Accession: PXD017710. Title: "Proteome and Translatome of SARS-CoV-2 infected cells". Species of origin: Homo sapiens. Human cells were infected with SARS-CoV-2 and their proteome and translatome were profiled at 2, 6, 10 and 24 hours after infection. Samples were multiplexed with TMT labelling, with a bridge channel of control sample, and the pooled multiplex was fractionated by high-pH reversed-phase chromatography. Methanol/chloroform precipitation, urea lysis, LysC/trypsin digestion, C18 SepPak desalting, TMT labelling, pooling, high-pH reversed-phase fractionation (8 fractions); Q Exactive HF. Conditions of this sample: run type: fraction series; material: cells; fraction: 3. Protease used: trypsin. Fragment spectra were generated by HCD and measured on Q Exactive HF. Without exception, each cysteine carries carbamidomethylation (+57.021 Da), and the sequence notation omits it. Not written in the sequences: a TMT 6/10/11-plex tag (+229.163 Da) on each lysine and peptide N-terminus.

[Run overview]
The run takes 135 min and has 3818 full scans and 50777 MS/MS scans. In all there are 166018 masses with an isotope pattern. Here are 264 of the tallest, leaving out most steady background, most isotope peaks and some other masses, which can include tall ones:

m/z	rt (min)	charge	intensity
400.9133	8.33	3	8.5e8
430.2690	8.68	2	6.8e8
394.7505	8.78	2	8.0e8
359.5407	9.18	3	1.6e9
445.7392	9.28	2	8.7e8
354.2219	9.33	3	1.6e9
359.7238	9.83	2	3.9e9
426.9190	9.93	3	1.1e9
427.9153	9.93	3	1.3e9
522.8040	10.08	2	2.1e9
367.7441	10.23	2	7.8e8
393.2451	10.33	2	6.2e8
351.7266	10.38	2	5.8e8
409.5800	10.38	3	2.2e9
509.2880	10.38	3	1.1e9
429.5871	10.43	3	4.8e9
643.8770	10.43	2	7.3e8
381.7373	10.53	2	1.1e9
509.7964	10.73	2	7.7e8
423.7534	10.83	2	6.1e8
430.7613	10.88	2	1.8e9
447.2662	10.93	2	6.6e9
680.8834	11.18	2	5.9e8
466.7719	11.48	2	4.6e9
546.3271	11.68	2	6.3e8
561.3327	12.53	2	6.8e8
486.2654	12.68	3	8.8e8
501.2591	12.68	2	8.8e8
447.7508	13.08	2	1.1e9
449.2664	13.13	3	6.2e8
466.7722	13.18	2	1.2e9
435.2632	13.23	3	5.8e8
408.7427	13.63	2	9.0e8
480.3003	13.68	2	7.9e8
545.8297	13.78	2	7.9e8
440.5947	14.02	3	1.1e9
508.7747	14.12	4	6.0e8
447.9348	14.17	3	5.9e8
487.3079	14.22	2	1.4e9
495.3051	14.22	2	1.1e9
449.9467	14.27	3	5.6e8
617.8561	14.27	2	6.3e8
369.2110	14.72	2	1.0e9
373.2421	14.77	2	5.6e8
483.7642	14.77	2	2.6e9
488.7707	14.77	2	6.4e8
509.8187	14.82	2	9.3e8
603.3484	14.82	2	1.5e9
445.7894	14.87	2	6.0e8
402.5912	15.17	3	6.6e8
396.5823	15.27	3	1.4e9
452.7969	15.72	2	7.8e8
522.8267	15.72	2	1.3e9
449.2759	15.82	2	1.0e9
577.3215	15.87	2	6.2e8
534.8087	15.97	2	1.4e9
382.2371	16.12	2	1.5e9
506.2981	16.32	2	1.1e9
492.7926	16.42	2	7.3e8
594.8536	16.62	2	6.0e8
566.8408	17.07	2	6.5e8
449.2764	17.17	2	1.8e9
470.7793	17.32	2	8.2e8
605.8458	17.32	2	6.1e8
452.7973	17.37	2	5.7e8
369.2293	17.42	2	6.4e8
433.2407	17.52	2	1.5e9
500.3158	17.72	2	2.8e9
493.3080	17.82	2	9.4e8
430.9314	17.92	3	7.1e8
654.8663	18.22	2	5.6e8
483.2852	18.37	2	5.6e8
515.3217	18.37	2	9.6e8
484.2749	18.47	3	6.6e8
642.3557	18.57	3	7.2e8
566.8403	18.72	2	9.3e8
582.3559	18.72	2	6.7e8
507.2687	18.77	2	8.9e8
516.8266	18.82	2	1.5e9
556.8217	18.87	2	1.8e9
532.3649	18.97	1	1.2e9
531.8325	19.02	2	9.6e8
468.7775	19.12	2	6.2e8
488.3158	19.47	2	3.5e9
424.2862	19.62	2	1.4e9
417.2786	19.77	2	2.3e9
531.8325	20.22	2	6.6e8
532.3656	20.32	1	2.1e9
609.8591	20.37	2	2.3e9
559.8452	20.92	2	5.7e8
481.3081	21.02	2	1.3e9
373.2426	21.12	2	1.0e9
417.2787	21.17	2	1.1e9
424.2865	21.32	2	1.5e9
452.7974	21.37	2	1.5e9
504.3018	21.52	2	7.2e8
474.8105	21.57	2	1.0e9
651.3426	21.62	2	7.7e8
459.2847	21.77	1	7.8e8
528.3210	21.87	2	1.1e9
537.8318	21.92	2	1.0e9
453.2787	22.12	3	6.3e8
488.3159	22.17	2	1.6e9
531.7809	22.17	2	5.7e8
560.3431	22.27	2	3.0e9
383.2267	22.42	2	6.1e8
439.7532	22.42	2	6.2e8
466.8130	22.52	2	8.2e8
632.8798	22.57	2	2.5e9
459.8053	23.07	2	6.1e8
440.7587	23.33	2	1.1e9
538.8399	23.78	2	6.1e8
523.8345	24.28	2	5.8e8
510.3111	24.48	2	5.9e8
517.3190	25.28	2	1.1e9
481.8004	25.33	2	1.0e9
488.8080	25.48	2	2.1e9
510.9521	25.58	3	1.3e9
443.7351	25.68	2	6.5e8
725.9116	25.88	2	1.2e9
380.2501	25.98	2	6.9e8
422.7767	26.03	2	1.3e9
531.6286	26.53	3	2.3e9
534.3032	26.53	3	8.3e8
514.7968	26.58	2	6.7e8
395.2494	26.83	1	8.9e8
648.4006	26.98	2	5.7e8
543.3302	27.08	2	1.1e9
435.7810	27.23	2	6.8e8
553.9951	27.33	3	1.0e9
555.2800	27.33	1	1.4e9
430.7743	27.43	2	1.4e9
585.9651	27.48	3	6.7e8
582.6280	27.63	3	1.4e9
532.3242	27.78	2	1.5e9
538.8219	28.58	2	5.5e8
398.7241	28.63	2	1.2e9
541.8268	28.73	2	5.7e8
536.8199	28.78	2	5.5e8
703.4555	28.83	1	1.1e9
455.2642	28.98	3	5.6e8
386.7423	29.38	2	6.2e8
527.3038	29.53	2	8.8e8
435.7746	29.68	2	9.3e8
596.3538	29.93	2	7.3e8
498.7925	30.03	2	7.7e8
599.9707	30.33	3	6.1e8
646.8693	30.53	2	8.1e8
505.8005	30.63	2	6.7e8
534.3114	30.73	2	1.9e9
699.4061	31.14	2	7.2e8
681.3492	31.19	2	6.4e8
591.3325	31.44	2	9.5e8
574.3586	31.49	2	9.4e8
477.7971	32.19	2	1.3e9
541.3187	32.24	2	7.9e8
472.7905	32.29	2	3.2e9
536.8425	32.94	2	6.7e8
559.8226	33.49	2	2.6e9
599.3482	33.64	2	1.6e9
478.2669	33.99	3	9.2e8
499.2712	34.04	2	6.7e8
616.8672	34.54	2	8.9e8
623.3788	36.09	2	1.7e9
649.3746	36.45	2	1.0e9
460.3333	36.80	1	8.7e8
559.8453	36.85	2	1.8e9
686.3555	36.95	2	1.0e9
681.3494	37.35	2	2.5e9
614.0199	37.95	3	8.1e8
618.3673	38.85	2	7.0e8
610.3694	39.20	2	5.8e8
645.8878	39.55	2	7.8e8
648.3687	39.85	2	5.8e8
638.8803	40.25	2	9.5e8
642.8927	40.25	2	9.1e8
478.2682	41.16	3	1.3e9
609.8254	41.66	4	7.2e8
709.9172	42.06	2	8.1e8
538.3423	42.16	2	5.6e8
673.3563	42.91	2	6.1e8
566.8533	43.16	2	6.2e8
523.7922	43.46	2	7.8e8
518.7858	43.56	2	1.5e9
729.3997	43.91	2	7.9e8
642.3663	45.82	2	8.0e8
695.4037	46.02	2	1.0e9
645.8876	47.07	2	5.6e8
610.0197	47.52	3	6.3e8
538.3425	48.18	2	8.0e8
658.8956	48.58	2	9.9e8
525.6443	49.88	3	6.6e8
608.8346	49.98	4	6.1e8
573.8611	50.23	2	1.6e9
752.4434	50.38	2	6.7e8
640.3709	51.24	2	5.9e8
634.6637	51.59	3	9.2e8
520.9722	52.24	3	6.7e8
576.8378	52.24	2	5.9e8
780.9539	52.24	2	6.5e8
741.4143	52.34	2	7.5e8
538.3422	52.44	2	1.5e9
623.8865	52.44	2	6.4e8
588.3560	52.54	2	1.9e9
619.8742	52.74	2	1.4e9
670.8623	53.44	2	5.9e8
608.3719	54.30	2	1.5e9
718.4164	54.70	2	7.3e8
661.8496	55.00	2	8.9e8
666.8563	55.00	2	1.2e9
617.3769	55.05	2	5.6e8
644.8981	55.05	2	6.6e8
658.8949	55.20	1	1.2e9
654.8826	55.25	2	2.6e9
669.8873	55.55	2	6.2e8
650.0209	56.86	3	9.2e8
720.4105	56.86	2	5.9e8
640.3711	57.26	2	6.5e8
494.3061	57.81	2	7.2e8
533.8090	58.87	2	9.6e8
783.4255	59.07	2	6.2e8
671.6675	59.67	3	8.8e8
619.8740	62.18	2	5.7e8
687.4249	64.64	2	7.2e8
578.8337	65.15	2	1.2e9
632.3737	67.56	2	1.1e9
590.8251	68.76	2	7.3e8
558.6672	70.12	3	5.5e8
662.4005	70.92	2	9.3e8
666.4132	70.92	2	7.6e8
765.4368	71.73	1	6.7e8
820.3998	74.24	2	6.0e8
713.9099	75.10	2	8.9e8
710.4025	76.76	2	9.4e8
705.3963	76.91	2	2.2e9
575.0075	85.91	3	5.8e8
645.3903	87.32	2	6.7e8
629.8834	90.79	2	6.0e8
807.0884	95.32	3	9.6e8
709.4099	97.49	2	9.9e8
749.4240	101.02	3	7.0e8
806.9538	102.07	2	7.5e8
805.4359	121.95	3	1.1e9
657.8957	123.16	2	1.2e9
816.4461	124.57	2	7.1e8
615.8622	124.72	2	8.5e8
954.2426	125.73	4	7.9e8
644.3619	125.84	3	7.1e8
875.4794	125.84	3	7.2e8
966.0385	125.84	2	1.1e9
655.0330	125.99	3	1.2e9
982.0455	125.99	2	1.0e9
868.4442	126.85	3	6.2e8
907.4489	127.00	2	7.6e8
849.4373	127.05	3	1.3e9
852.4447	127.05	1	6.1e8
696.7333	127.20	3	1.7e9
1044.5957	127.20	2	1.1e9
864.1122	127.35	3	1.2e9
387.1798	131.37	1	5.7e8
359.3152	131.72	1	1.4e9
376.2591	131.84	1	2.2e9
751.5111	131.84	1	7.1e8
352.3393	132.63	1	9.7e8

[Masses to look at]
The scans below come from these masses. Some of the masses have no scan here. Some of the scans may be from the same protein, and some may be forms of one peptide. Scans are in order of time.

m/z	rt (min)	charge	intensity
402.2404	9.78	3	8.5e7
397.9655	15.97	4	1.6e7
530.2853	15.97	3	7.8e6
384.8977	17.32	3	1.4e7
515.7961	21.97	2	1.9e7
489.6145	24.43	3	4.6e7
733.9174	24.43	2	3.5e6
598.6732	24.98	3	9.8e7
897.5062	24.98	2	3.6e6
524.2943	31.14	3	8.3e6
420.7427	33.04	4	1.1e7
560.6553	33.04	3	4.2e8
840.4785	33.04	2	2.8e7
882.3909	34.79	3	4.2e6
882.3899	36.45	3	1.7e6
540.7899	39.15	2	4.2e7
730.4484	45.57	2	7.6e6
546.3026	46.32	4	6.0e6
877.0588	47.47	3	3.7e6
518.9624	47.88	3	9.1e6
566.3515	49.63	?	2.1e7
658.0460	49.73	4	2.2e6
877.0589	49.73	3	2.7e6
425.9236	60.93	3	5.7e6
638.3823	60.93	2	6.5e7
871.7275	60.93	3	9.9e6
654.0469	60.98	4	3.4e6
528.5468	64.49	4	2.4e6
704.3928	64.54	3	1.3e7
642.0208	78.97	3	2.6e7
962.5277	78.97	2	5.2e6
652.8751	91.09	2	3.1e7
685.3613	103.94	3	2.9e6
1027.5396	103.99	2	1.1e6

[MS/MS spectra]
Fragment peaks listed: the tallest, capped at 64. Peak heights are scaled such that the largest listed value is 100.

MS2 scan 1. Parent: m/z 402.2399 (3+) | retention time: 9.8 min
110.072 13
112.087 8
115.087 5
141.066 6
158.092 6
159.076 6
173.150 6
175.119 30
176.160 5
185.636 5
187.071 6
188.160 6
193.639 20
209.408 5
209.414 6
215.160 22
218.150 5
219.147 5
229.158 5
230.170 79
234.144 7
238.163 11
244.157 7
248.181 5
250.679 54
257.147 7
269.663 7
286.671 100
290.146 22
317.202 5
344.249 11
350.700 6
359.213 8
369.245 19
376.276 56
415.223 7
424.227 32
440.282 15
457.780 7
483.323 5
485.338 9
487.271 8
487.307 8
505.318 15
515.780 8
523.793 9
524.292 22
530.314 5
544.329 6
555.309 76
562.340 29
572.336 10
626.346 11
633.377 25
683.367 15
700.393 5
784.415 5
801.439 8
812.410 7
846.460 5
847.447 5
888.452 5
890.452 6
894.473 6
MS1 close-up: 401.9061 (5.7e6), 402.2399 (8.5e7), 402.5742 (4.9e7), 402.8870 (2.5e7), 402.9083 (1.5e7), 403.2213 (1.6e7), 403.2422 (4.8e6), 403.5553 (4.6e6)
Peak assignments: 376.276 is y1 | 505.318 is y2 | 562.340 is y3 | 633.377 is y4 | 193.639 is b1²⁺ | 229.158 is b2²⁺ | 572.336 is b3 | 286.671 is b3²⁺ | 700.393 is b5 | 350.700 is b5²⁺ | 415.223 is b6²⁺ | 487.307 is y2-H2O | 244.157 is y2-H2O²⁺ | 544.329 is y3-H2O | 440.282 is b2-NH3 | 555.309 is b3-NH3 | 626.346 is b4-NH3 | 683.367 is b5-NH3 | 812.410 is b6-NH3 | 159.076 is internal-AD-CO | 187.071 is internal-AD | 112.087 is imm R-NH3 | 230.170 is intact tag
ID: RADAGEK (high, 99%)
Protein: Glutamine--tRNA ligase (QARS1, P47897)

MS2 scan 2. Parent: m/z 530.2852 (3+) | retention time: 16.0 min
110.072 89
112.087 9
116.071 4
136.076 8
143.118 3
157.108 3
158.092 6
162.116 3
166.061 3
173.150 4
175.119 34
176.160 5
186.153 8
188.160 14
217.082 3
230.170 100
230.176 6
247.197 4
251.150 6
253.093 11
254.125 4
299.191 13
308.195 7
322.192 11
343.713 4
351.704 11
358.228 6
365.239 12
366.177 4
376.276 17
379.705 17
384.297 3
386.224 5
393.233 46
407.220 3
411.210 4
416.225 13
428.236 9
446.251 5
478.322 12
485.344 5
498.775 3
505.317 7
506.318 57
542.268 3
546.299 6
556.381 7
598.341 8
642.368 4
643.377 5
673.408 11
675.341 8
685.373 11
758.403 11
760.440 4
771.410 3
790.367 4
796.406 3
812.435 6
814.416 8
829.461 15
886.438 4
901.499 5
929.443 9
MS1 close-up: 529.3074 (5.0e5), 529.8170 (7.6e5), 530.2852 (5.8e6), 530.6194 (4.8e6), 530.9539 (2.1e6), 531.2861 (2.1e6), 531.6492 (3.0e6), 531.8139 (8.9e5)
Peak assignments: 175.119 is y1 | 351.704 is y6²⁺ | 416.225 is y7²⁺ | 542.268 is y9²⁺ | 393.233 is b1 | 506.318 is b2 | 643.377 is b3 | 322.192 is b3²⁺ | 758.403 is b4 | 379.705 is b4²⁺ | 157.108 is y1-H2O | 158.092 is y1-NH3 | 428.236 is y3-NH3 | 598.341 is y5-NH3 | 685.373 is y6-NH3 | 814.416 is y7-NH3 | 407.220 is y7-H2O²⁺ | 929.443 is y8-NH3 | 365.239 is a1 | 478.322 is a2 | 217.082 is internal-ES | 251.150 is internal-LH | 253.093 is internal-HD | 366.177 is internal-LHD | 110.072 is imm H | 112.087 is imm R-NH3 | 136.076 is imm Y | 230.170 is intact tag
ID: YLHDESGLNRR (high, 99%)
Protein: Septin-2 (SEPTIN2, Q15019)

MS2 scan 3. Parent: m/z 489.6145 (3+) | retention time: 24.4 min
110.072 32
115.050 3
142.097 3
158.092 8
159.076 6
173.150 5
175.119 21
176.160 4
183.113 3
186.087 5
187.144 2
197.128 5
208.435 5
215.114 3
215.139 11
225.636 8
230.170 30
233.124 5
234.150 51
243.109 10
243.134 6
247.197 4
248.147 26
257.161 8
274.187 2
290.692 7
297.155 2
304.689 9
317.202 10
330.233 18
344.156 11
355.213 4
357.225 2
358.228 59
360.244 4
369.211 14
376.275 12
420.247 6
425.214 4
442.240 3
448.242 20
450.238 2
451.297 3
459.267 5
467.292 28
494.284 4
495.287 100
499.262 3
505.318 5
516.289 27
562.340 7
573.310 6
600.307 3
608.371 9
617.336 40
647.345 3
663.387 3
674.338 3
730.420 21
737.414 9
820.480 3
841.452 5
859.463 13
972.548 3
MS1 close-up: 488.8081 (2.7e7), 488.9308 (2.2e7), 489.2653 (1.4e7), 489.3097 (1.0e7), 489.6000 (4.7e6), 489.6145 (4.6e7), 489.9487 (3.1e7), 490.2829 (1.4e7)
Peak assignments: 175.119 is y1 | 274.187 is y2 | 459.267 is y4 | 516.289 is y5 | 617.336 is y6 | 730.420 is y7 | 859.463 is y8 | 972.548 is y9 | 358.228 is b1 | 495.287 is b2 | 248.147 is b2²⁺ | 608.371 is b3 | 304.689 is b3²⁺ | 737.414 is b4 | 369.211 is b4²⁺ | 158.092 is y1-NH3 | 257.161 is y2-NH3 | 442.240 is y4-NH3 | 499.262 is y5-NH3 | 600.307 is y6-NH3 | 841.452 is y8-H2O | 330.233 is a1 | 467.292 is a2 | 115.050 is internal-GG | 159.076 is internal-TG | 186.087 is internal-GQ | 187.144 is internal-IT-CO | 197.128 is internal-IT-H2O | 215.139 is internal-IT | 243.109 is internal-GGQ | 243.134 is internal-LE | 344.156 is internal-TGGQ | 110.072 is imm H | 230.170 is intact tag
ID: QHLEITGGQVR (high, 99%)
Protein: Glutamine--tRNA ligase (QARS1, P47897)

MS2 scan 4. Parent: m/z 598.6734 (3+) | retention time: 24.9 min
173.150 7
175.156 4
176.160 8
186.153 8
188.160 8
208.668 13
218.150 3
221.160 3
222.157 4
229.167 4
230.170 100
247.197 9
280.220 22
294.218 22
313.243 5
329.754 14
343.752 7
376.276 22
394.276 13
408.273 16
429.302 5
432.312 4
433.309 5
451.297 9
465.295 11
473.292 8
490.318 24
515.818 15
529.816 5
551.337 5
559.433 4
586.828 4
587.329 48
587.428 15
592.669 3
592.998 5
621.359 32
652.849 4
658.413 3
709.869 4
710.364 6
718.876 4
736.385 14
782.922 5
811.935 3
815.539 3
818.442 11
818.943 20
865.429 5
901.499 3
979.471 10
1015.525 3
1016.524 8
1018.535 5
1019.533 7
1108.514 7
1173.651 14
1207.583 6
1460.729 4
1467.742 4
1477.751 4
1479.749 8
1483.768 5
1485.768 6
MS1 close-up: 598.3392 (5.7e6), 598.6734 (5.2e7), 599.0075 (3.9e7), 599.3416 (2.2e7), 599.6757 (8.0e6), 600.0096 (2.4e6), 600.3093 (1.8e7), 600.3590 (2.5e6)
Peak assignments: 376.276 is y1 | 490.318 is y2 | 621.359 is y3 | 736.385 is y4 | 865.429 is y5 | 979.471 is y6 | 1108.514 is y7 | 1207.583 is y8 | 587.428 is b1 | 294.218 is b1²⁺ | 343.752 is b2²⁺ | 815.539 is b3 | 408.273 is b3²⁺ | 465.295 is b4²⁺ | 529.816 is b5²⁺ | 1173.651 is b6 | 587.329 is b6²⁺ | 652.849 is b7²⁺ | 709.869 is b8²⁺ | 473.292 is y2-NH3 | 559.433 is a1 | 592.669 is p-H2O³⁺ | 592.998 is p-NH3³⁺ | 230.170 is intact tag | 710.364 is b8²⁺ iso1
ID: KVENEDMNK (high, 99%)
Protein: Septin-2 (SEPTIN2, Q15019)

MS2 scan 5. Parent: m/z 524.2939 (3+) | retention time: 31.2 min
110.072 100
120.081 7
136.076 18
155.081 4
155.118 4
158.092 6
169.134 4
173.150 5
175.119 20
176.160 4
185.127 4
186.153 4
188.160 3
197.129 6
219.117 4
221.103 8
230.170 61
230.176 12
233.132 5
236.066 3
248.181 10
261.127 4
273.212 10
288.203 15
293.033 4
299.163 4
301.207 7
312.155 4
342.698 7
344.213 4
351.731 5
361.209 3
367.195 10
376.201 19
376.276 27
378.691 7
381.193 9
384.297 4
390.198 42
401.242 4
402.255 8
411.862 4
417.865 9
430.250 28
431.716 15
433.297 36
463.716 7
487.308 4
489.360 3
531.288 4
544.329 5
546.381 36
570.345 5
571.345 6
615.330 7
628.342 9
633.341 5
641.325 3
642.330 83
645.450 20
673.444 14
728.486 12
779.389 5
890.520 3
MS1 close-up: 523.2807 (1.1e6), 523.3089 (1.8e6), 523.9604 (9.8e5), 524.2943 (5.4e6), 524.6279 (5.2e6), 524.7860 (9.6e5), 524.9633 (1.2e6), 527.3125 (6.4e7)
Peak assignments: 376.276 is y1 | 433.297 is y2 | 546.381 is y3 | 645.450 is y4 | 301.207 is b1 | 430.250 is b2 | 642.330 is b4 | 779.389 is b5 | 390.198 is b5²⁺ | 463.716 is b6²⁺ | 728.486 is y5-CH4SO | 381.193 is b5-H2O²⁺ | 273.212 is a1 | 402.255 is a2 | 110.072 is imm H | 230.170 is intact tag
ID: AEPDHM(ox)VLGK (high, 99%)
Protein: Isoleucine--tRNA ligase, cytoplasmic (IARS1, P41252)

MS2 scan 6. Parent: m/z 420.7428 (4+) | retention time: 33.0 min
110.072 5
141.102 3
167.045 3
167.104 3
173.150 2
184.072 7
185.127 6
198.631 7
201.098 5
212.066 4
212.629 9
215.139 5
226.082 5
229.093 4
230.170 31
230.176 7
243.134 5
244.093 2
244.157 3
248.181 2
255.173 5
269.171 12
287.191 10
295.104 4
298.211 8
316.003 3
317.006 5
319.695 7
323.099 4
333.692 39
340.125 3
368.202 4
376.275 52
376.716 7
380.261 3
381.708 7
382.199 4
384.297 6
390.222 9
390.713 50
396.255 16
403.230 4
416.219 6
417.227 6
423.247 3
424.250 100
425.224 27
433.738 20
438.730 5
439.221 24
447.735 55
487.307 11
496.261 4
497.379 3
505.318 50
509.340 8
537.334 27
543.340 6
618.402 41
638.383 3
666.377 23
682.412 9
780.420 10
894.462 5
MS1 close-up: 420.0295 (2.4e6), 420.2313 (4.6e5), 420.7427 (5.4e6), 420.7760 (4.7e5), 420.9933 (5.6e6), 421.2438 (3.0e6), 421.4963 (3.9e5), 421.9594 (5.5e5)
Peak assignments: 376.275 is y1 | 505.318 is y2 | 618.402 is y3 | 287.191 is b1 | 424.250 is b2 | 212.629 is b2²⁺ | 537.334 is b3 | 269.171 is b3²⁺ | 666.377 is b4 | 333.692 is b4²⁺ | 780.420 is b5 | 390.713 is b5²⁺ | 894.462 is b6 | 447.735 is b6²⁺ | 496.261 is b7²⁺ | 487.307 is y2-H2O | 244.157 is y2-H2O²⁺ | 381.708 is b5-H2O²⁺ | 382.199 is b5-NH3²⁺ | 438.730 is b6-H2O²⁺ | 439.221 is b6-NH3²⁺ | 396.255 is a2 | 509.340 is a3 | 638.383 is a4 | 185.127 is internal-AL | 201.098 is internal-NN-CO | 215.139 is internal-LE-CO | 226.082 is internal-EN-H2O | 229.093 is internal-NN | 243.134 is internal-LE | 244.093 is internal-EN | 110.072 is imm H | 230.170 is intact tag
ID: GHLENNPALEK (high, 99%)
Protein: Putative ribosomal protein uL10-like (RPLP0P6, Q8NHW5) (or a close relative)

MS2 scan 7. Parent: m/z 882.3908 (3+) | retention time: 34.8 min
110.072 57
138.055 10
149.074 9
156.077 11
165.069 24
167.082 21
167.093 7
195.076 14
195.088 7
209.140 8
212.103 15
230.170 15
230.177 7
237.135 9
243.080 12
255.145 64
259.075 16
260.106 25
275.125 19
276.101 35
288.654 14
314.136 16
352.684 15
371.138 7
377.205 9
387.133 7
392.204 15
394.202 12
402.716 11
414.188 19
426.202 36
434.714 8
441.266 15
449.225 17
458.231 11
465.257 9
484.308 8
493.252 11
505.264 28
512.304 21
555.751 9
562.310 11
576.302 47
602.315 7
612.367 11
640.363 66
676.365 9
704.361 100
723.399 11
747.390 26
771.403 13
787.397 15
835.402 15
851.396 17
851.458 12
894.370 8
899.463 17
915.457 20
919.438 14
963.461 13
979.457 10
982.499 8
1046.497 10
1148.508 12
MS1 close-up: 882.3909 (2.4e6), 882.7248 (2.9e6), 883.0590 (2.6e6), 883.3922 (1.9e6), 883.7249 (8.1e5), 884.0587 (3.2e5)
Peak assignments: 255.145 is y2 | 392.204 is y3 | 449.225 is y4 | 562.310 is y5 | 747.390 is y8 | 919.438 is y10 | 1148.508 is y13 | 377.205 is b1 | 505.264 is b2 | 576.302 is b3 | 704.361 is b4 | 835.402 is b5 | 963.461 is b6 | 237.135 is y2-H2O | 441.266 is b2-CH4SO | 512.304 is b3-CH4SO | 640.363 is b4-CH4SO | 771.403 is b5-CH4SO | 899.463 is b6-CH4SO | 1046.497 is b7-CH4SO | 676.365 is a4 | 110.072 is imm H | 230.170 is intact tag
ID: M(ox)QAQMQM(ox)QMQGGDGDGGALGHHV (low, 55%); M(ox)QAQM(ox)QMQMQGGDGDGGALGHHV (low, 40%)
Same sequence; the site is what is uncertain.
Protein: Septin-2 (SEPTIN2, Q15019)

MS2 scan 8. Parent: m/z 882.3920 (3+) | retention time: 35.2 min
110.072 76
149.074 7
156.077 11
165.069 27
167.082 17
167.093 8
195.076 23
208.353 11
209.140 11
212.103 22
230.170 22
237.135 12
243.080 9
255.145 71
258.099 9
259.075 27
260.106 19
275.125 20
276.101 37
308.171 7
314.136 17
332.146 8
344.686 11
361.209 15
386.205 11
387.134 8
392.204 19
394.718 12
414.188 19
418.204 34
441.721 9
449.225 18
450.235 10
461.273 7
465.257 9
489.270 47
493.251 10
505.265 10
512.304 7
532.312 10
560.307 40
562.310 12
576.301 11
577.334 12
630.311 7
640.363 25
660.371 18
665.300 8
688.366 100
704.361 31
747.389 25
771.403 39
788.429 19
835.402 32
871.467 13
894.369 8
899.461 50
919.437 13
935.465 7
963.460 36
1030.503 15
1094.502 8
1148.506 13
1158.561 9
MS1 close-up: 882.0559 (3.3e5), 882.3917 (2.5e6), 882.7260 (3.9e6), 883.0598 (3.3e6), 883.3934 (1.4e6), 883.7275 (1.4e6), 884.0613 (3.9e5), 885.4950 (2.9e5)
Peak assignments: 255.145 is y2 | 392.204 is y3 | 449.225 is y4 | 562.310 is y5 | 747.389 is y8 | 919.437 is y10 | 1148.506 is y13 | 361.209 is b1 | 489.270 is b2 | 560.307 is b3 | 688.366 is b4 | 835.402 is b5 | 963.460 is b6 | 1094.502 is b7 | 237.135 is y2-H2O | 771.403 is b5-CH4SO | 899.461 is b6-CH4SO | 1030.503 is b7-CH4SO | 1158.561 is b8-CH4SO | 461.273 is a2 | 532.312 is a3 | 660.371 is a4 | 935.465 is a6 | 260.106 is internal-QM | 275.125 is internal-HH | 276.101 is internal-QM(ox) | 308.171 is internal-LGH | 332.146 is internal-GHH | 110.072 is imm H | 230.170 is intact tag
ID: MQAQM(ox)QMQM(ox)QGGDGDGGALGHHV (fairly high, 95%)
Protein: Septin-2 (SEPTIN2, Q15019)

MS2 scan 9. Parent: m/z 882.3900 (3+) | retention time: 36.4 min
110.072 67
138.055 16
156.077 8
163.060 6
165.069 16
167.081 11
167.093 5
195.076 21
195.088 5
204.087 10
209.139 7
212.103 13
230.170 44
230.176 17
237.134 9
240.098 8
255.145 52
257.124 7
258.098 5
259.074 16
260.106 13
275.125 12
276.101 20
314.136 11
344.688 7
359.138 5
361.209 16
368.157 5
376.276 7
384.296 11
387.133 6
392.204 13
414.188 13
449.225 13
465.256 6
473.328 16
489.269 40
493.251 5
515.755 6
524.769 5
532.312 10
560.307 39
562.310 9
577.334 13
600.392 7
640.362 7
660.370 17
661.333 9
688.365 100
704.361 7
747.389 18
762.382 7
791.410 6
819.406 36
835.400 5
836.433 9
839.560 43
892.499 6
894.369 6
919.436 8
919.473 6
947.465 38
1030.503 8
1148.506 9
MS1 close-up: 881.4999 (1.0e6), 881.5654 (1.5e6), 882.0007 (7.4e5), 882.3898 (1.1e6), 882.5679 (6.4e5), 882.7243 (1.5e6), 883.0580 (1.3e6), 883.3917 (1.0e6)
Same precursor as scan 8. A modification may sit on another residue here, which would move the fragments between the two sites. Shared peaks include that scan's b4, y2, y3, y4, y5, y8, y10 and y13.
Peak assignments: 255.145 is y2 | 392.204 is y3 | 449.225 is y4 | 562.310 is y5 | 747.389 is y8 | 919.436 is y10 | 1148.506 is y13 | 361.209 is b1 | 489.269 is b2 | 560.307 is b3 | 688.365 is b4 | 819.406 is b5 | 947.465 is b6 | 237.134 is y2-H2O | 1030.503 is b7-CH4SO | 532.312 is a3 | 660.370 is a4 | 791.410 is a5 | 919.473 is a6 | 167.093 is internal-GH-CO | 195.088 is internal-GH | 260.106 is internal-QM | 275.125 is internal-HH | 276.101 is internal-QM(ox) | 110.072 is imm H | 230.170 is intact tag
ID: MQAQMQM(ox)QM(ox)QGGDGDGGALGHHV (high, 99%)
Protein: Septin-2 (SEPTIN2, Q15019)

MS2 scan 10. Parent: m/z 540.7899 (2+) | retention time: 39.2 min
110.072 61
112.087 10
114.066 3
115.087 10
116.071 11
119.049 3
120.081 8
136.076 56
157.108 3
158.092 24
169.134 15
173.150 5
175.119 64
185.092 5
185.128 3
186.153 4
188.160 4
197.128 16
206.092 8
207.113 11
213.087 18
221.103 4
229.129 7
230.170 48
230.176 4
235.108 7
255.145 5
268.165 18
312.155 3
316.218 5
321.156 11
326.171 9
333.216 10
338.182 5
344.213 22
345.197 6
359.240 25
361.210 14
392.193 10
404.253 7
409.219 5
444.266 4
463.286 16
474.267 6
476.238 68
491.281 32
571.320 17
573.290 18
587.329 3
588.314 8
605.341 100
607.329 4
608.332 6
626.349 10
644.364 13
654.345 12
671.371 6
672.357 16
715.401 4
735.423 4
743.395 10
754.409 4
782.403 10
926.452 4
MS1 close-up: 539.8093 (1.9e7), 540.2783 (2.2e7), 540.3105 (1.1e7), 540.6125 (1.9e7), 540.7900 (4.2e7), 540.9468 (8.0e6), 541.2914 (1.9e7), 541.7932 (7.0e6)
Peak assignments: 175.119 is y1 | 338.182 is y2 | 409.219 is y3 | 605.341 is y5 | 361.210 is b1 | 476.238 is b2 | 573.290 is b3 | 672.357 is b4 | 743.395 is b5 | 157.108 is y1-H2O | 158.092 is y1-NH3 | 321.156 is y2-NH3 | 392.193 is y3-NH3 | 588.314 is y5-NH3 | 654.345 is b4-H2O | 333.216 is a1 | 644.364 is a4 | 715.401 is a5 | 169.134 is internal-PV-CO | 185.092 is internal-DP-CO | 197.128 is internal-PV | 207.113 is internal-AY-CO | 213.087 is internal-DP | 235.108 is internal-AY | 268.165 is internal-PVA | 312.155 is internal-DPV | 112.087 is imm R-NH3 | 136.076 is imm Y | 230.170 is intact tag
ID: MDPVAYR (high, 99%)
Protein: Glutamine--tRNA ligase (QARS1, P47897)
Probable co-eluting peptide: NFYQEHPDLAR (3+, m/z 540.28): 359.240 is y3 | 474.267 is y4 | 491.281 is b2 | 571.320 is y5 | 782.403 is b4

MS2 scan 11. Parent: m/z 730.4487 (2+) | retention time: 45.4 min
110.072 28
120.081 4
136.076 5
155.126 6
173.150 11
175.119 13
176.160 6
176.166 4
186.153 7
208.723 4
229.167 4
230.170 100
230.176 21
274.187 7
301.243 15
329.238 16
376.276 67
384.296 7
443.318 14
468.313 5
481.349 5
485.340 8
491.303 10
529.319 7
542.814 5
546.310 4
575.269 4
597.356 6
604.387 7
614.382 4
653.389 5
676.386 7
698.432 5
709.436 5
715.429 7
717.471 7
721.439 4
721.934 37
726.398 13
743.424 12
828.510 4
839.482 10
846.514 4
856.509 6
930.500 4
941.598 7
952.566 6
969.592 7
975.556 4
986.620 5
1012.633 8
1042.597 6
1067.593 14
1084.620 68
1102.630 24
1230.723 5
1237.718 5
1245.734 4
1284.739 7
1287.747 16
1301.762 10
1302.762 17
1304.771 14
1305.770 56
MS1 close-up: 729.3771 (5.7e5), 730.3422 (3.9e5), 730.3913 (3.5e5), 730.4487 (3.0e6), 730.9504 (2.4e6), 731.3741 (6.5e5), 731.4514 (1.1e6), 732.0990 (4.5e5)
Peak assignments: 376.276 is y1 | 491.303 is y2 | 604.387 is y3 | 717.471 is y4 | 846.514 is y5 | 975.556 is y6 | 329.238 is b1 | 485.340 is b2 | 614.382 is b3 | 743.424 is b4 | 856.509 is b5 | 969.592 is b6 | 1084.620 is b7 | 542.814 is b7²⁺ | 828.510 is y5-H2O | 468.313 is b2-NH3 | 597.356 is b3-NH3 | 726.398 is b4-NH3 | 839.482 is b5-NH3 | 952.566 is b6-NH3 | 1067.593 is b7-NH3 | 301.243 is a1 | 715.429 is a4 | 941.598 is a6 | 721.439 is p-H2O²⁺ | 721.934 is p-NH3²⁺ | 230.170 is intact tag
ID: VREELIDK (high, 99%)
Protein: Isoleucine--tRNA ligase, cytoplasmic (IARS1, P41252)

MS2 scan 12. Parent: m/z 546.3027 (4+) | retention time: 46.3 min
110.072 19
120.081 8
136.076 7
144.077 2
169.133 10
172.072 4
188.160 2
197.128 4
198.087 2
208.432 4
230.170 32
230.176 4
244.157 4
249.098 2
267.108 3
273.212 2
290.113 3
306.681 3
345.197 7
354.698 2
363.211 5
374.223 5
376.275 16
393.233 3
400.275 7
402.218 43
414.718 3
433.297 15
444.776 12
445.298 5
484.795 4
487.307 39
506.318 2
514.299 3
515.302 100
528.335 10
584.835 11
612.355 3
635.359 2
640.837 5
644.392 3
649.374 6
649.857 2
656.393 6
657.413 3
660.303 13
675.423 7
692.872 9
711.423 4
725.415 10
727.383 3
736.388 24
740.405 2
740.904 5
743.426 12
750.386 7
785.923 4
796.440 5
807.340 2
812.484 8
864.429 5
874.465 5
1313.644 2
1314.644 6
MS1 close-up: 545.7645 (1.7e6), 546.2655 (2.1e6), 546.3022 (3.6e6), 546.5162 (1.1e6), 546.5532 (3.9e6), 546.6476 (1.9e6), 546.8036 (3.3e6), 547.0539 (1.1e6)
Peak assignments: 376.275 is y1 | 433.297 is y2 | 675.423 is y4 | 812.484 is y5 | 484.795 is y6²⁺ | 584.835 is y8²⁺ | 692.872 is y10²⁺ | 736.388 is y11²⁺ | 785.923 is y12²⁺ | 345.197 is b1 | 402.218 is b2 | 515.302 is b3 | 612.355 is b4 | 711.423 is b5 | 657.413 is y4-H2O | 640.837 is y9-NH3²⁺ | 727.383 is y11-H2O²⁺ | 374.223 is a2 | 487.307 is a3 | 169.133 is internal-PV-CO | 197.128 is internal-PV | 249.098 is internal-HE-H2O | 267.108 is internal-HE | 110.072 is imm H | 230.170 is intact tag
ID: DGIPVSSEAERHELGK (high, 99%)
Protein: Endoplasmic reticulum-Golgi intermediate compartment protein 3 (ERGIC3, Q9Y282)

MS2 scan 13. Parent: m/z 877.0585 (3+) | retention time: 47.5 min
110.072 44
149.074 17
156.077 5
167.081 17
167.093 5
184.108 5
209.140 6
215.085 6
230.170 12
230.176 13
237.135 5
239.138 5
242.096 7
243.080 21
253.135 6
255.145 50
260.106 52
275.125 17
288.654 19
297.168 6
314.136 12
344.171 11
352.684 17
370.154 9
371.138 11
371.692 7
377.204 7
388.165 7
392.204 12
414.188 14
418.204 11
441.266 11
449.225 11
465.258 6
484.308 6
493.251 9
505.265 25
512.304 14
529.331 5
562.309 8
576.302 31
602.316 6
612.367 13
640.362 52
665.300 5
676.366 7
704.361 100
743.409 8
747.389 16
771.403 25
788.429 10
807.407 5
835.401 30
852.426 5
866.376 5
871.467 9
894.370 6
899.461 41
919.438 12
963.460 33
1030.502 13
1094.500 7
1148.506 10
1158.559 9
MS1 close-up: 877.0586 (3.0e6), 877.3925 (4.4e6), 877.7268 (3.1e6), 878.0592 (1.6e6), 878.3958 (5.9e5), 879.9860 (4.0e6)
Relative to scan 9, the neutral mass is about 15.99 Da lighter. Shared peaks include that scan's y2, y3, y4, y5, y8, y10 and y13.
Peak assignments: 255.145 is y2 | 392.204 is y3 | 449.225 is y4 | 562.309 is y5 | 747.389 is y8 | 919.438 is y10 | 1148.506 is y13 | 377.204 is b1 | 505.265 is b2 | 576.302 is b3 | 704.361 is b4 | 835.401 is b5 | 963.460 is b6 | 1094.500 is b7 | 237.135 is y2-H2O | 441.266 is b2-CH4SO | 512.304 is b3-CH4SO | 640.362 is b4-CH4SO | 771.403 is b5-CH4SO | 899.461 is b6-CH4SO | 1030.502 is b7-CH4SO | 1158.559 is b8-CH4SO | 676.366 is a4 | 807.407 is a5 | 388.165 is internal-QMQ | 110.072 is imm H | 230.170 is intact tag
ID: M(ox)QAQMQMQMQGGDGDGGALGHHV (high, 99%)
Protein: Septin-2 (SEPTIN2, Q15019)

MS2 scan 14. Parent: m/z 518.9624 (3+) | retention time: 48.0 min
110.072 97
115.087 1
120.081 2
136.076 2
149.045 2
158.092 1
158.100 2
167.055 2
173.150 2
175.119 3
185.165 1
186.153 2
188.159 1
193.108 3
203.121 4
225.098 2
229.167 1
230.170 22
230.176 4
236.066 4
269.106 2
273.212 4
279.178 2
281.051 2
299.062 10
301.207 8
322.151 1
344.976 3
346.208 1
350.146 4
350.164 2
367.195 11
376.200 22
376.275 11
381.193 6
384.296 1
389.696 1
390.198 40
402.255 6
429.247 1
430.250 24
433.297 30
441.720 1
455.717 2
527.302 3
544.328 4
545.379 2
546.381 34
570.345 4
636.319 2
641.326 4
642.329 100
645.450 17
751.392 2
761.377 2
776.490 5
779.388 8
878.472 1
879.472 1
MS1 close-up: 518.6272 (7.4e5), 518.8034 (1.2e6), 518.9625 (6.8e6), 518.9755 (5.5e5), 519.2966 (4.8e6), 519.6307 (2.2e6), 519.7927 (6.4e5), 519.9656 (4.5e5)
Compared with scan 5, this peptide measures about 15.99 Da lighter. The peaks in common include scan 5's b2, b4, b5, b5²⁺, y1, y2, y3 and y4. Shifted by that mass, divided by the ion's charge: scan 5's b6²⁺ to 455.717.
Peak assignments: 376.275 is y1 | 433.297 is y2 | 546.381 is y3 | 645.450 is y4 | 776.490 is y5 | 301.207 is b1 | 430.250 is b2 | 527.302 is b3 | 642.329 is b4 | 779.388 is b5 | 390.198 is b5²⁺ | 455.717 is b6²⁺ | 761.377 is b5-H2O | 381.193 is b5-H2O²⁺ | 273.212 is a1 | 402.255 is a2 | 751.392 is a5 | 269.106 is internal-HM | 350.146 is internal-PDH | 110.072 is imm H | 230.170 is intact tag
ID: AEPDHMVLGK (high, 99%)
Protein: Isoleucine--tRNA ligase, cytoplasmic (IARS1, P41252)

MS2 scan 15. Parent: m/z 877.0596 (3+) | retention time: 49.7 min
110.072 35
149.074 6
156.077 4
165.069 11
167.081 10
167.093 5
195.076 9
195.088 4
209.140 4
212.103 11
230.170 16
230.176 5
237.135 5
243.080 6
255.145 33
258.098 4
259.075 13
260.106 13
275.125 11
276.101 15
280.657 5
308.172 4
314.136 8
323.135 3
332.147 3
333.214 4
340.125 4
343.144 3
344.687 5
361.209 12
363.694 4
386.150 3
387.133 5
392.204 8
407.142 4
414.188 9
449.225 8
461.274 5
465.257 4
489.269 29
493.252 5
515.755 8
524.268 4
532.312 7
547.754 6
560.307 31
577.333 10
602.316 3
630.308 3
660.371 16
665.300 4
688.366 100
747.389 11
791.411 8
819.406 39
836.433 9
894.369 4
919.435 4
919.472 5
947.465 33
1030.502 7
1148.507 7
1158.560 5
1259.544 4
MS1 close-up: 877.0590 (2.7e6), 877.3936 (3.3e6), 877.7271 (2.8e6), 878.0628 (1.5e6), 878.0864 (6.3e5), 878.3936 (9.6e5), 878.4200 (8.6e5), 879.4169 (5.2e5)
The same precursor as scan 13, but 2 min later. A modification may sit on another residue here, which would move the fragments between the two sites. Recurring here: scan 13's y2, y3, y4, y8, y10 and y13.
Peak assignments: 255.145 is y2 | 392.204 is y3 | 449.225 is y4 | 747.389 is y8 | 919.435 is y10 | 1148.507 is y13 | 361.209 is b1 | 489.269 is b2 | 560.307 is b3 | 688.366 is b4 | 819.406 is b5 | 947.465 is b6 | 237.135 is y2-H2O | 1259.544 is y14-NH3 | 1030.502 is b7-CH4SO | 1158.560 is b8-CH4SO | 333.214 is a1 | 461.274 is a2 | 532.312 is a3 | 660.371 is a4 | 791.411 is a5 | 919.472 is a6 | 167.093 is internal-GH-CO | 195.088 is internal-GH | 260.106 is internal-QM | 275.125 is internal-HH | 276.101 is internal-QM(ox) | 308.172 is internal-LGH | 332.147 is internal-GHH | 407.142 is internal-MQM(ox) | 110.072 is imm H | 230.170 is intact tag
ID: MQAQMQM(ox)QMQGGDGDGGALGHHV (fairly high, 85%); MQAQMQMQM(ox)QGGDGDGGALGHHV (very low, 10%)
Same sequence; the site is what is uncertain.
Protein: Septin-2 (SEPTIN2, Q15019)

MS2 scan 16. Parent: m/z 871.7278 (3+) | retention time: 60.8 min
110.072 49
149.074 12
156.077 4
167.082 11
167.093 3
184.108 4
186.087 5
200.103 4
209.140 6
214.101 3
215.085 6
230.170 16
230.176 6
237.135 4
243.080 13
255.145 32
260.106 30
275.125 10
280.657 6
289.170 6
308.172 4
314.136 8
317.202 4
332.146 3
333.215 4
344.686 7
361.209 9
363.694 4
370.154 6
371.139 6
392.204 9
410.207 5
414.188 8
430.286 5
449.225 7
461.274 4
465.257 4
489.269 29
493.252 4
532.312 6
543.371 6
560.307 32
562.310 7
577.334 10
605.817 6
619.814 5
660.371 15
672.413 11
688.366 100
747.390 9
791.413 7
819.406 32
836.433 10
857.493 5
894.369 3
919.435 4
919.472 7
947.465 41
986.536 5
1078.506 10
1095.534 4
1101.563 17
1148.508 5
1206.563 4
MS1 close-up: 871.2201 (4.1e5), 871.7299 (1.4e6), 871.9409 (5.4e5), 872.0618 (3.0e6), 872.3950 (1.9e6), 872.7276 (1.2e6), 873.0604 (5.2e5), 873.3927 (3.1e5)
Compared with scan 13, the neutral mass is about 15.99 Da lighter. The peaks in common include that scan's y2, y3, y4, y5, y8, y10 and y13. Moved by the same mass: scan 13's b1 to 361.209, b2 to 489.269, b3 to 560.307, b4 to 688.366, b5 to 819.406.
Peak assignments: 255.145 is y2 | 392.204 is y3 | 449.225 is y4 | 562.310 is y5 | 747.390 is y8 | 919.435 is y10 | 1148.508 is y13 | 361.209 is b1 | 489.269 is b2 | 560.307 is b3 | 688.366 is b4 | 819.406 is b5 | 947.465 is b6 | 1078.506 is b7 | 1206.563 is b8 | 237.135 is y2-H2O | 333.215 is a1 | 461.274 is a2 | 532.312 is a3 | 660.371 is a4 | 791.413 is a5 | 919.472 is a6 | 186.087 is internal-QG | 200.103 is internal-QA | 260.106 is internal-QM | 275.125 is internal-HH | 308.172 is internal-LGH | 332.146 is internal-GHH | 110.072 is imm H | 230.170 is intact tag
ID: MQAQMQMQMQGGDGDGGALGHHV (high, 99%)
Protein: Septin-2 (SEPTIN2, Q15019)

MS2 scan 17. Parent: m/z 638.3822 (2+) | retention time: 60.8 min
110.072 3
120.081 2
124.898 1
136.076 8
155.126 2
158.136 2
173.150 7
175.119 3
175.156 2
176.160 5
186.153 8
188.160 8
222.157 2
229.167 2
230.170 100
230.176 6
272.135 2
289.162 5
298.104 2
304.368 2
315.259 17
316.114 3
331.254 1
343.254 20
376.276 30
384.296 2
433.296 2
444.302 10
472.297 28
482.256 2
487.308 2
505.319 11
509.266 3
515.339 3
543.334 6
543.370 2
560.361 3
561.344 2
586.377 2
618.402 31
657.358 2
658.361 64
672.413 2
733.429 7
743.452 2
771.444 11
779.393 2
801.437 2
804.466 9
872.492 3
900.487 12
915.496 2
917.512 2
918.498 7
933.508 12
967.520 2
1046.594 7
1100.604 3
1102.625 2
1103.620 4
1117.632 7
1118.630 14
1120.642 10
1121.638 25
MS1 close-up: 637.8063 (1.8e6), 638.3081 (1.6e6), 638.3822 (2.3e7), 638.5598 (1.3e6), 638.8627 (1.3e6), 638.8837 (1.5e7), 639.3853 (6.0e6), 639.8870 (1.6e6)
Peak assignments: 376.276 is y1 | 505.319 is y2 | 618.402 is y3 | 733.429 is y4 | 804.466 is y5 | 933.508 is y6 | 343.254 is b1 | 472.297 is b2 | 543.334 is b3 | 658.361 is b4 | 771.444 is b5 | 900.487 is b6 | 487.308 is y2-H2O | 915.496 is y6-H2O | 315.259 is a1 | 444.302 is a2 | 515.339 is a3 | 743.452 is a5 | 872.492 is a6 | 298.104 is internal-EAD-H2O | 316.114 is internal-EAD | 230.170 is intact tag
ID: LEADLEK (fairly high, 95%)
Protein: Glutamine--tRNA ligase (QARS1, P47897) (or a close relative)

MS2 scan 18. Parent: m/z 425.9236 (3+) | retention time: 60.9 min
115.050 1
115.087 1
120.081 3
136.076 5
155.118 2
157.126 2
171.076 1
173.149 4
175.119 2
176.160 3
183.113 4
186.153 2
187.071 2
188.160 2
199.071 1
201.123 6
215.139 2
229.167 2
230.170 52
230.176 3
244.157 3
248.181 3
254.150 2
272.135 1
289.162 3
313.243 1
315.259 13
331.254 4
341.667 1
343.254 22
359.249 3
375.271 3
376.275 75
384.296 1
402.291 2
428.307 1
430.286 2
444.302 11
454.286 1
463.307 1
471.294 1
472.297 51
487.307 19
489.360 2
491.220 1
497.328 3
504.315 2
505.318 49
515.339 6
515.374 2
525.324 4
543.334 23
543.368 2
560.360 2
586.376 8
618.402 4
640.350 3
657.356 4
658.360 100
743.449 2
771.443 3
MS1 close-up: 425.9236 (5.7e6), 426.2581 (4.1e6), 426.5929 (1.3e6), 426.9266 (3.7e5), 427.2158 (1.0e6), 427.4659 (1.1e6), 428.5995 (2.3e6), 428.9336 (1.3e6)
Same neutral mass as scan 17, at another charge and at about the same time. Shared peaks include scan 17's b1, b2, b3, b4, b5, y1, y2 and y3.
Peak assignments: 376.275 is y1 | 505.318 is y2 | 618.402 is y3 | 343.254 is b1 | 472.297 is b2 | 543.334 is b3 | 658.360 is b4 | 771.443 is b5 | 359.249 is y1-NH3 | 487.307 is y2-H2O | 244.157 is y2-H2O²⁺ | 454.286 is b2-H2O | 525.324 is b3-H2O | 640.350 is b4-H2O | 315.259 is a1 | 444.302 is a2 | 515.339 is a3 | 743.449 is a5 | 187.071 is internal-AD | 230.170 is intact tag
ID: LEADLEK (fairly high, 95%)
Protein: Glutamine--tRNA ligase (QARS1, P47897) (or a close relative)

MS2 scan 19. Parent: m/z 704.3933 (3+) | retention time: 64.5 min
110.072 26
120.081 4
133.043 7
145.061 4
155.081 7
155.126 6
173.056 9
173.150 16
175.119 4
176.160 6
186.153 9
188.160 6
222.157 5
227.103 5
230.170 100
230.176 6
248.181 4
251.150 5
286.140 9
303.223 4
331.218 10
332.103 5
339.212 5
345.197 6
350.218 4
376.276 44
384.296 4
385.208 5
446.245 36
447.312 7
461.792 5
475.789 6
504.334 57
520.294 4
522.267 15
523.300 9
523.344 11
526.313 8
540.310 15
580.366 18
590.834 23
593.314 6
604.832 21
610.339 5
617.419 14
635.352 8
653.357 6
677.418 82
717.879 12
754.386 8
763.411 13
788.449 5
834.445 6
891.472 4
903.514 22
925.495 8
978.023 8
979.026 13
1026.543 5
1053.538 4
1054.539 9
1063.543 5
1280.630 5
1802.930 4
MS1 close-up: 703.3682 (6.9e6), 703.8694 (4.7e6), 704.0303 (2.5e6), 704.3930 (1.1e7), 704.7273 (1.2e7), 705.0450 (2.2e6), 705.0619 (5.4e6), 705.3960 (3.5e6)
Peak assignments: 376.276 is y1 | 523.344 is y2 | 580.366 is y3 | 677.418 is y4 | 339.212 is y4²⁺ | 903.514 is y6 | 331.218 is b1 | 446.245 is b2 | 593.314 is b3 | 475.789 is b4²⁺ | 540.310 is b5²⁺ | 604.832 is b6²⁺ | 653.357 is b7²⁺ | 717.879 is b8²⁺ | 788.449 is y5-H2O | 303.223 is a1 | 120.081 is imm F | 230.170 is intact tag
ID: TDFKEEPEPGFK (high, 99%)
Protein: Glutamine--tRNA ligase (QARS1, P47897)

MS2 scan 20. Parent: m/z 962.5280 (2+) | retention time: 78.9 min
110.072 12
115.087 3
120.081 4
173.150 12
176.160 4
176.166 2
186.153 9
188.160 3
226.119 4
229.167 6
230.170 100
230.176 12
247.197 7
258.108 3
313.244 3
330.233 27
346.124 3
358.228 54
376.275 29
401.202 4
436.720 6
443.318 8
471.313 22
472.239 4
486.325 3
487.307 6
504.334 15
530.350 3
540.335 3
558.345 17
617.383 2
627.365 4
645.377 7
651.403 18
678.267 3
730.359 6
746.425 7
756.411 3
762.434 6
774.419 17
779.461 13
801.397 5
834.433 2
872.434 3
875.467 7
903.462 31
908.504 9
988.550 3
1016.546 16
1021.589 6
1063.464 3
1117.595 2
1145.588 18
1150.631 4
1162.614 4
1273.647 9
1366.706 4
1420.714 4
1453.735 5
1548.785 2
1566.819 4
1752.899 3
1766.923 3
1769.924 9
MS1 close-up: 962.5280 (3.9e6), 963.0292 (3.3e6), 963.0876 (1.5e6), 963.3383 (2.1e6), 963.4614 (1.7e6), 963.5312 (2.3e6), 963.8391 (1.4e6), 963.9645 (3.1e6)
Peak assignments: 376.275 is y1 | 504.334 is y2 | 651.403 is y3 | 779.461 is y4 | 908.504 is y5 | 1021.589 is y6 | 1150.631 is y7 | 1366.706 is y9 | 1453.735 is y10 | 1566.819 is y11 | 358.228 is b1 | 471.313 is b2 | 558.345 is b3 | 645.377 is b4 | 774.419 is b5 | 903.462 is b6 | 1016.546 is b7 | 1145.588 is b8 | 1273.647 is b9 | 1420.714 is b10 | 1548.785 is b11 | 486.325 is y2-H2O | 487.307 is y2-NH3 | 762.434 is y4-NH3 | 540.335 is b3-H2O | 627.365 is b4-H2O | 756.411 is b5-H2O | 330.233 is a1 | 443.318 is a2 | 530.350 is a3 | 617.383 is a4 | 746.425 is a5 | 875.467 is a6 | 988.550 is a7 | 1117.595 is a8 | 258.108 is internal-EQ | 346.124 is internal-SEE | 120.081 is imm F | 230.170 is intact tag
ID: QLSSEELEQFQK (high, 99%)
Protein: Isoleucine--tRNA ligase, cytoplasmic (IARS1, P41252)

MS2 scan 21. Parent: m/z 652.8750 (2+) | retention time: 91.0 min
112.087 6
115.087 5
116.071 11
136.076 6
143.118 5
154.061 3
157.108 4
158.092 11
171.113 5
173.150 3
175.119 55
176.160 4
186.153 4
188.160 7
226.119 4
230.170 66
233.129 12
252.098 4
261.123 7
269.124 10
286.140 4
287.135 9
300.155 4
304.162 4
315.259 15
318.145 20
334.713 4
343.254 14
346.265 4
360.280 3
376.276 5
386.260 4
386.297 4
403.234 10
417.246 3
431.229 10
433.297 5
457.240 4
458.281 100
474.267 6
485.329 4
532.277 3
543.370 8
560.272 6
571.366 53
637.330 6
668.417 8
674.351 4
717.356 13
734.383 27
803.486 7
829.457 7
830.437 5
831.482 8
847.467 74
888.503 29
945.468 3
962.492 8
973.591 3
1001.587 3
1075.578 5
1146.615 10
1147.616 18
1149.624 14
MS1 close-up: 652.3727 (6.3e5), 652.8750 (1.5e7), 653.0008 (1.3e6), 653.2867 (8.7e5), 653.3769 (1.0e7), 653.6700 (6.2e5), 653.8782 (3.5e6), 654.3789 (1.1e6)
Peak assignments: 175.119 is y1 | 304.162 is y2 | 417.246 is y3 | 474.267 is y4 | 637.330 is y5 | 734.383 is y6 | 847.467 is y7 | 962.492 is y8 | 343.254 is b1 | 458.281 is b2 | 571.366 is b3 | 668.417 is b4 | 831.482 is b5 | 888.503 is b6 | 1001.587 is b7 | 157.108 is y1-H2O | 158.092 is y1-NH3 | 287.135 is y2-NH3 | 457.240 is y4-NH3 | 717.356 is y6-NH3 | 829.457 is y7-H2O | 830.437 is y7-NH3 | 945.468 is y8-NH3 | 315.259 is a1 | 543.370 is a3 | 803.486 is a5 | 973.591 is a7 | 143.118 is internal-GL-CO | 171.113 is internal-GL | 233.129 is internal-PY-CO | 261.123 is internal-PY | 300.155 is internal-GLE | 318.145 is internal-PYG | 431.229 is internal-LPYG | 560.272 is internal-PYGLE | 112.087 is imm R-NH3 | 136.076 is imm Y | 230.170 is intact tag
ID: LDLPYGLER (high, 99%)
Protein: Peptidyl-prolyl cis-trans isomerase FKBP4 (FKBP4, Q02790)

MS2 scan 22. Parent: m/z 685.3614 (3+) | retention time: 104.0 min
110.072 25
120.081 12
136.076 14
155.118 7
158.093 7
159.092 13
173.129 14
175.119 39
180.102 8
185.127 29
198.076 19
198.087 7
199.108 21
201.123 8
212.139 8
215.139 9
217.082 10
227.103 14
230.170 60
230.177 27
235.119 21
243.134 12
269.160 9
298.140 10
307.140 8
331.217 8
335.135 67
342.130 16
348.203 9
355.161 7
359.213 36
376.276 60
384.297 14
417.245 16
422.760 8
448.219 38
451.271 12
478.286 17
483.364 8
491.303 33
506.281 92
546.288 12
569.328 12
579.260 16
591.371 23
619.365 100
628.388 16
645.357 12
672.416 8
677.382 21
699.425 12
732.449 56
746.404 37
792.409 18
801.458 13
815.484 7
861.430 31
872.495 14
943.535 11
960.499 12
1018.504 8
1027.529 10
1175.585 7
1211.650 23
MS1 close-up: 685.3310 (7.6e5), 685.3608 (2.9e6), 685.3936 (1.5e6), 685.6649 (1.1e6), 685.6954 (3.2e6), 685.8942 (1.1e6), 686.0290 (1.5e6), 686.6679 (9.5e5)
Peak assignments: 175.119 is y1 | 417.245 is y3 | 546.288 is y4 | 645.357 is y5 | 746.404 is y6 | 861.430 is y7 | 960.499 is y8 | 1175.585 is y11 | 359.213 is b1 | 506.281 is b2 | 619.365 is b3 | 732.449 is b4 | 158.093 is y1-NH3 | 815.484 is b5-CH4SO | 331.217 is a1 | 478.286 is a2 | 591.371 is a3 | 120.081 is imm F | 230.170 is intact tag
ID: EFILM(ox)GGTVDTVELER (high, 99%)
Protein: Mitochondrial-processing peptidase subunit alpha (PMPCA, Q10713)

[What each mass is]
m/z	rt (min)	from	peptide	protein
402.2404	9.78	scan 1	RADAGEK	QARS1
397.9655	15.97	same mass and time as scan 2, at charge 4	YLHDESGLNRR	SEPTIN2
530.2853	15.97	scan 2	YLHDESGLNRR	SEPTIN2
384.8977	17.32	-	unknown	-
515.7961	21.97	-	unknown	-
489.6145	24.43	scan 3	QHLEITGGQVR	QARS1
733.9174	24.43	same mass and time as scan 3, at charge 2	QHLEITGGQVR	QARS1
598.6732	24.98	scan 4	KVENEDMNK	SEPTIN2
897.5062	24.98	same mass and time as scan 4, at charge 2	KVENEDMNK	SEPTIN2
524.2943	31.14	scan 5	AEPDHM(ox)VLGK	IARS1
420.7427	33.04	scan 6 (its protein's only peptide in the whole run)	GHLENNPALEK	RPLP0P6 (or a close relative) (rests on one peptide)
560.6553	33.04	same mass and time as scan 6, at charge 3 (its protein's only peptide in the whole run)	GHLENNPALEK	RPLP0P6 (or a close relative) (rests on one peptide)
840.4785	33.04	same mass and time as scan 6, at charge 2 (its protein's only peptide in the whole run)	GHLENNPALEK	RPLP0P6 (or a close relative) (rests on one peptide)
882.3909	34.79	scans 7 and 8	MQAQM(ox)QMQM(ox)QGGDGDGGALGHHV	SEPTIN2
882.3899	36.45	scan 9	MQAQMQM(ox)QM(ox)QGGDGDGGALGHHV	SEPTIN2
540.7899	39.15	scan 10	MDPVAYR	QARS1
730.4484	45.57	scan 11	VREELIDK	IARS1
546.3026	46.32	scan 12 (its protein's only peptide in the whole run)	DGIPVSSEAERHELGK	ERGIC3 (rests on one peptide)
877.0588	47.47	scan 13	M(ox)QAQMQMQMQGGDGDGGALGHHV	SEPTIN2
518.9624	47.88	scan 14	AEPDHMVLGK	IARS1
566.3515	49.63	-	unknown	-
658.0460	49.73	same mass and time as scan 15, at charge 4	MQAQMQM(ox)QMQGGDGDGGALGHHV (site uncertain)	SEPTIN2
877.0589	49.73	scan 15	MQAQMQM(ox)QMQGGDGDGGALGHHV (site uncertain)	SEPTIN2
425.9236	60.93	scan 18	LEADLEK	QARS1 (or a close relative)
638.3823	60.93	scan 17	LEADLEK	QARS1 (or a close relative)
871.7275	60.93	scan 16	MQAQMQMQMQGGDGDGGALGHHV	SEPTIN2
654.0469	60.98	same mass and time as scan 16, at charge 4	MQAQMQMQMQGGDGDGGALGHHV	SEPTIN2
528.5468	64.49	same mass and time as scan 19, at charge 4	TDFKEEPEPGFK	QARS1
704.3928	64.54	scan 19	TDFKEEPEPGFK	QARS1
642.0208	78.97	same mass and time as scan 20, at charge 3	QLSSEELEQFQK	IARS1
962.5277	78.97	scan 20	QLSSEELEQFQK	IARS1
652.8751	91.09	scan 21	LDLPYGLER	FKBP4
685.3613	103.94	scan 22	EFILM(ox)GGTVDTVELER	PMPCA
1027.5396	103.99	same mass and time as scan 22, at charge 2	EFILM(ox)GGTVDTVELER	PMPCA

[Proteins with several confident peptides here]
- Scans 1, 3, 10, 17, 18 and 19: 5 peptides of Glutamine--tRNA ligase (QARS1, P47897). These scans cover residues 181-187, 255-265, 413-419, 617-628 and 667-673 of its 775 residues. 1 of the peptides could also come from a close relative.
- Scans 2, 4, 7, 8, 9, 13, 15 and 16: 3 peptides of Septin-2 (SEPTIN2, Q15019). These scans cover residues 129-139, 310-318 and 339-361 of its 361 residues.
- Scans 5, 11, 14 and 20: 3 peptides of Isoleucine--tRNA ligase, cytoplasmic (IARS1, P41252). These scans cover residues 809-816, 894-903 and 918-929 of its 1262 residues.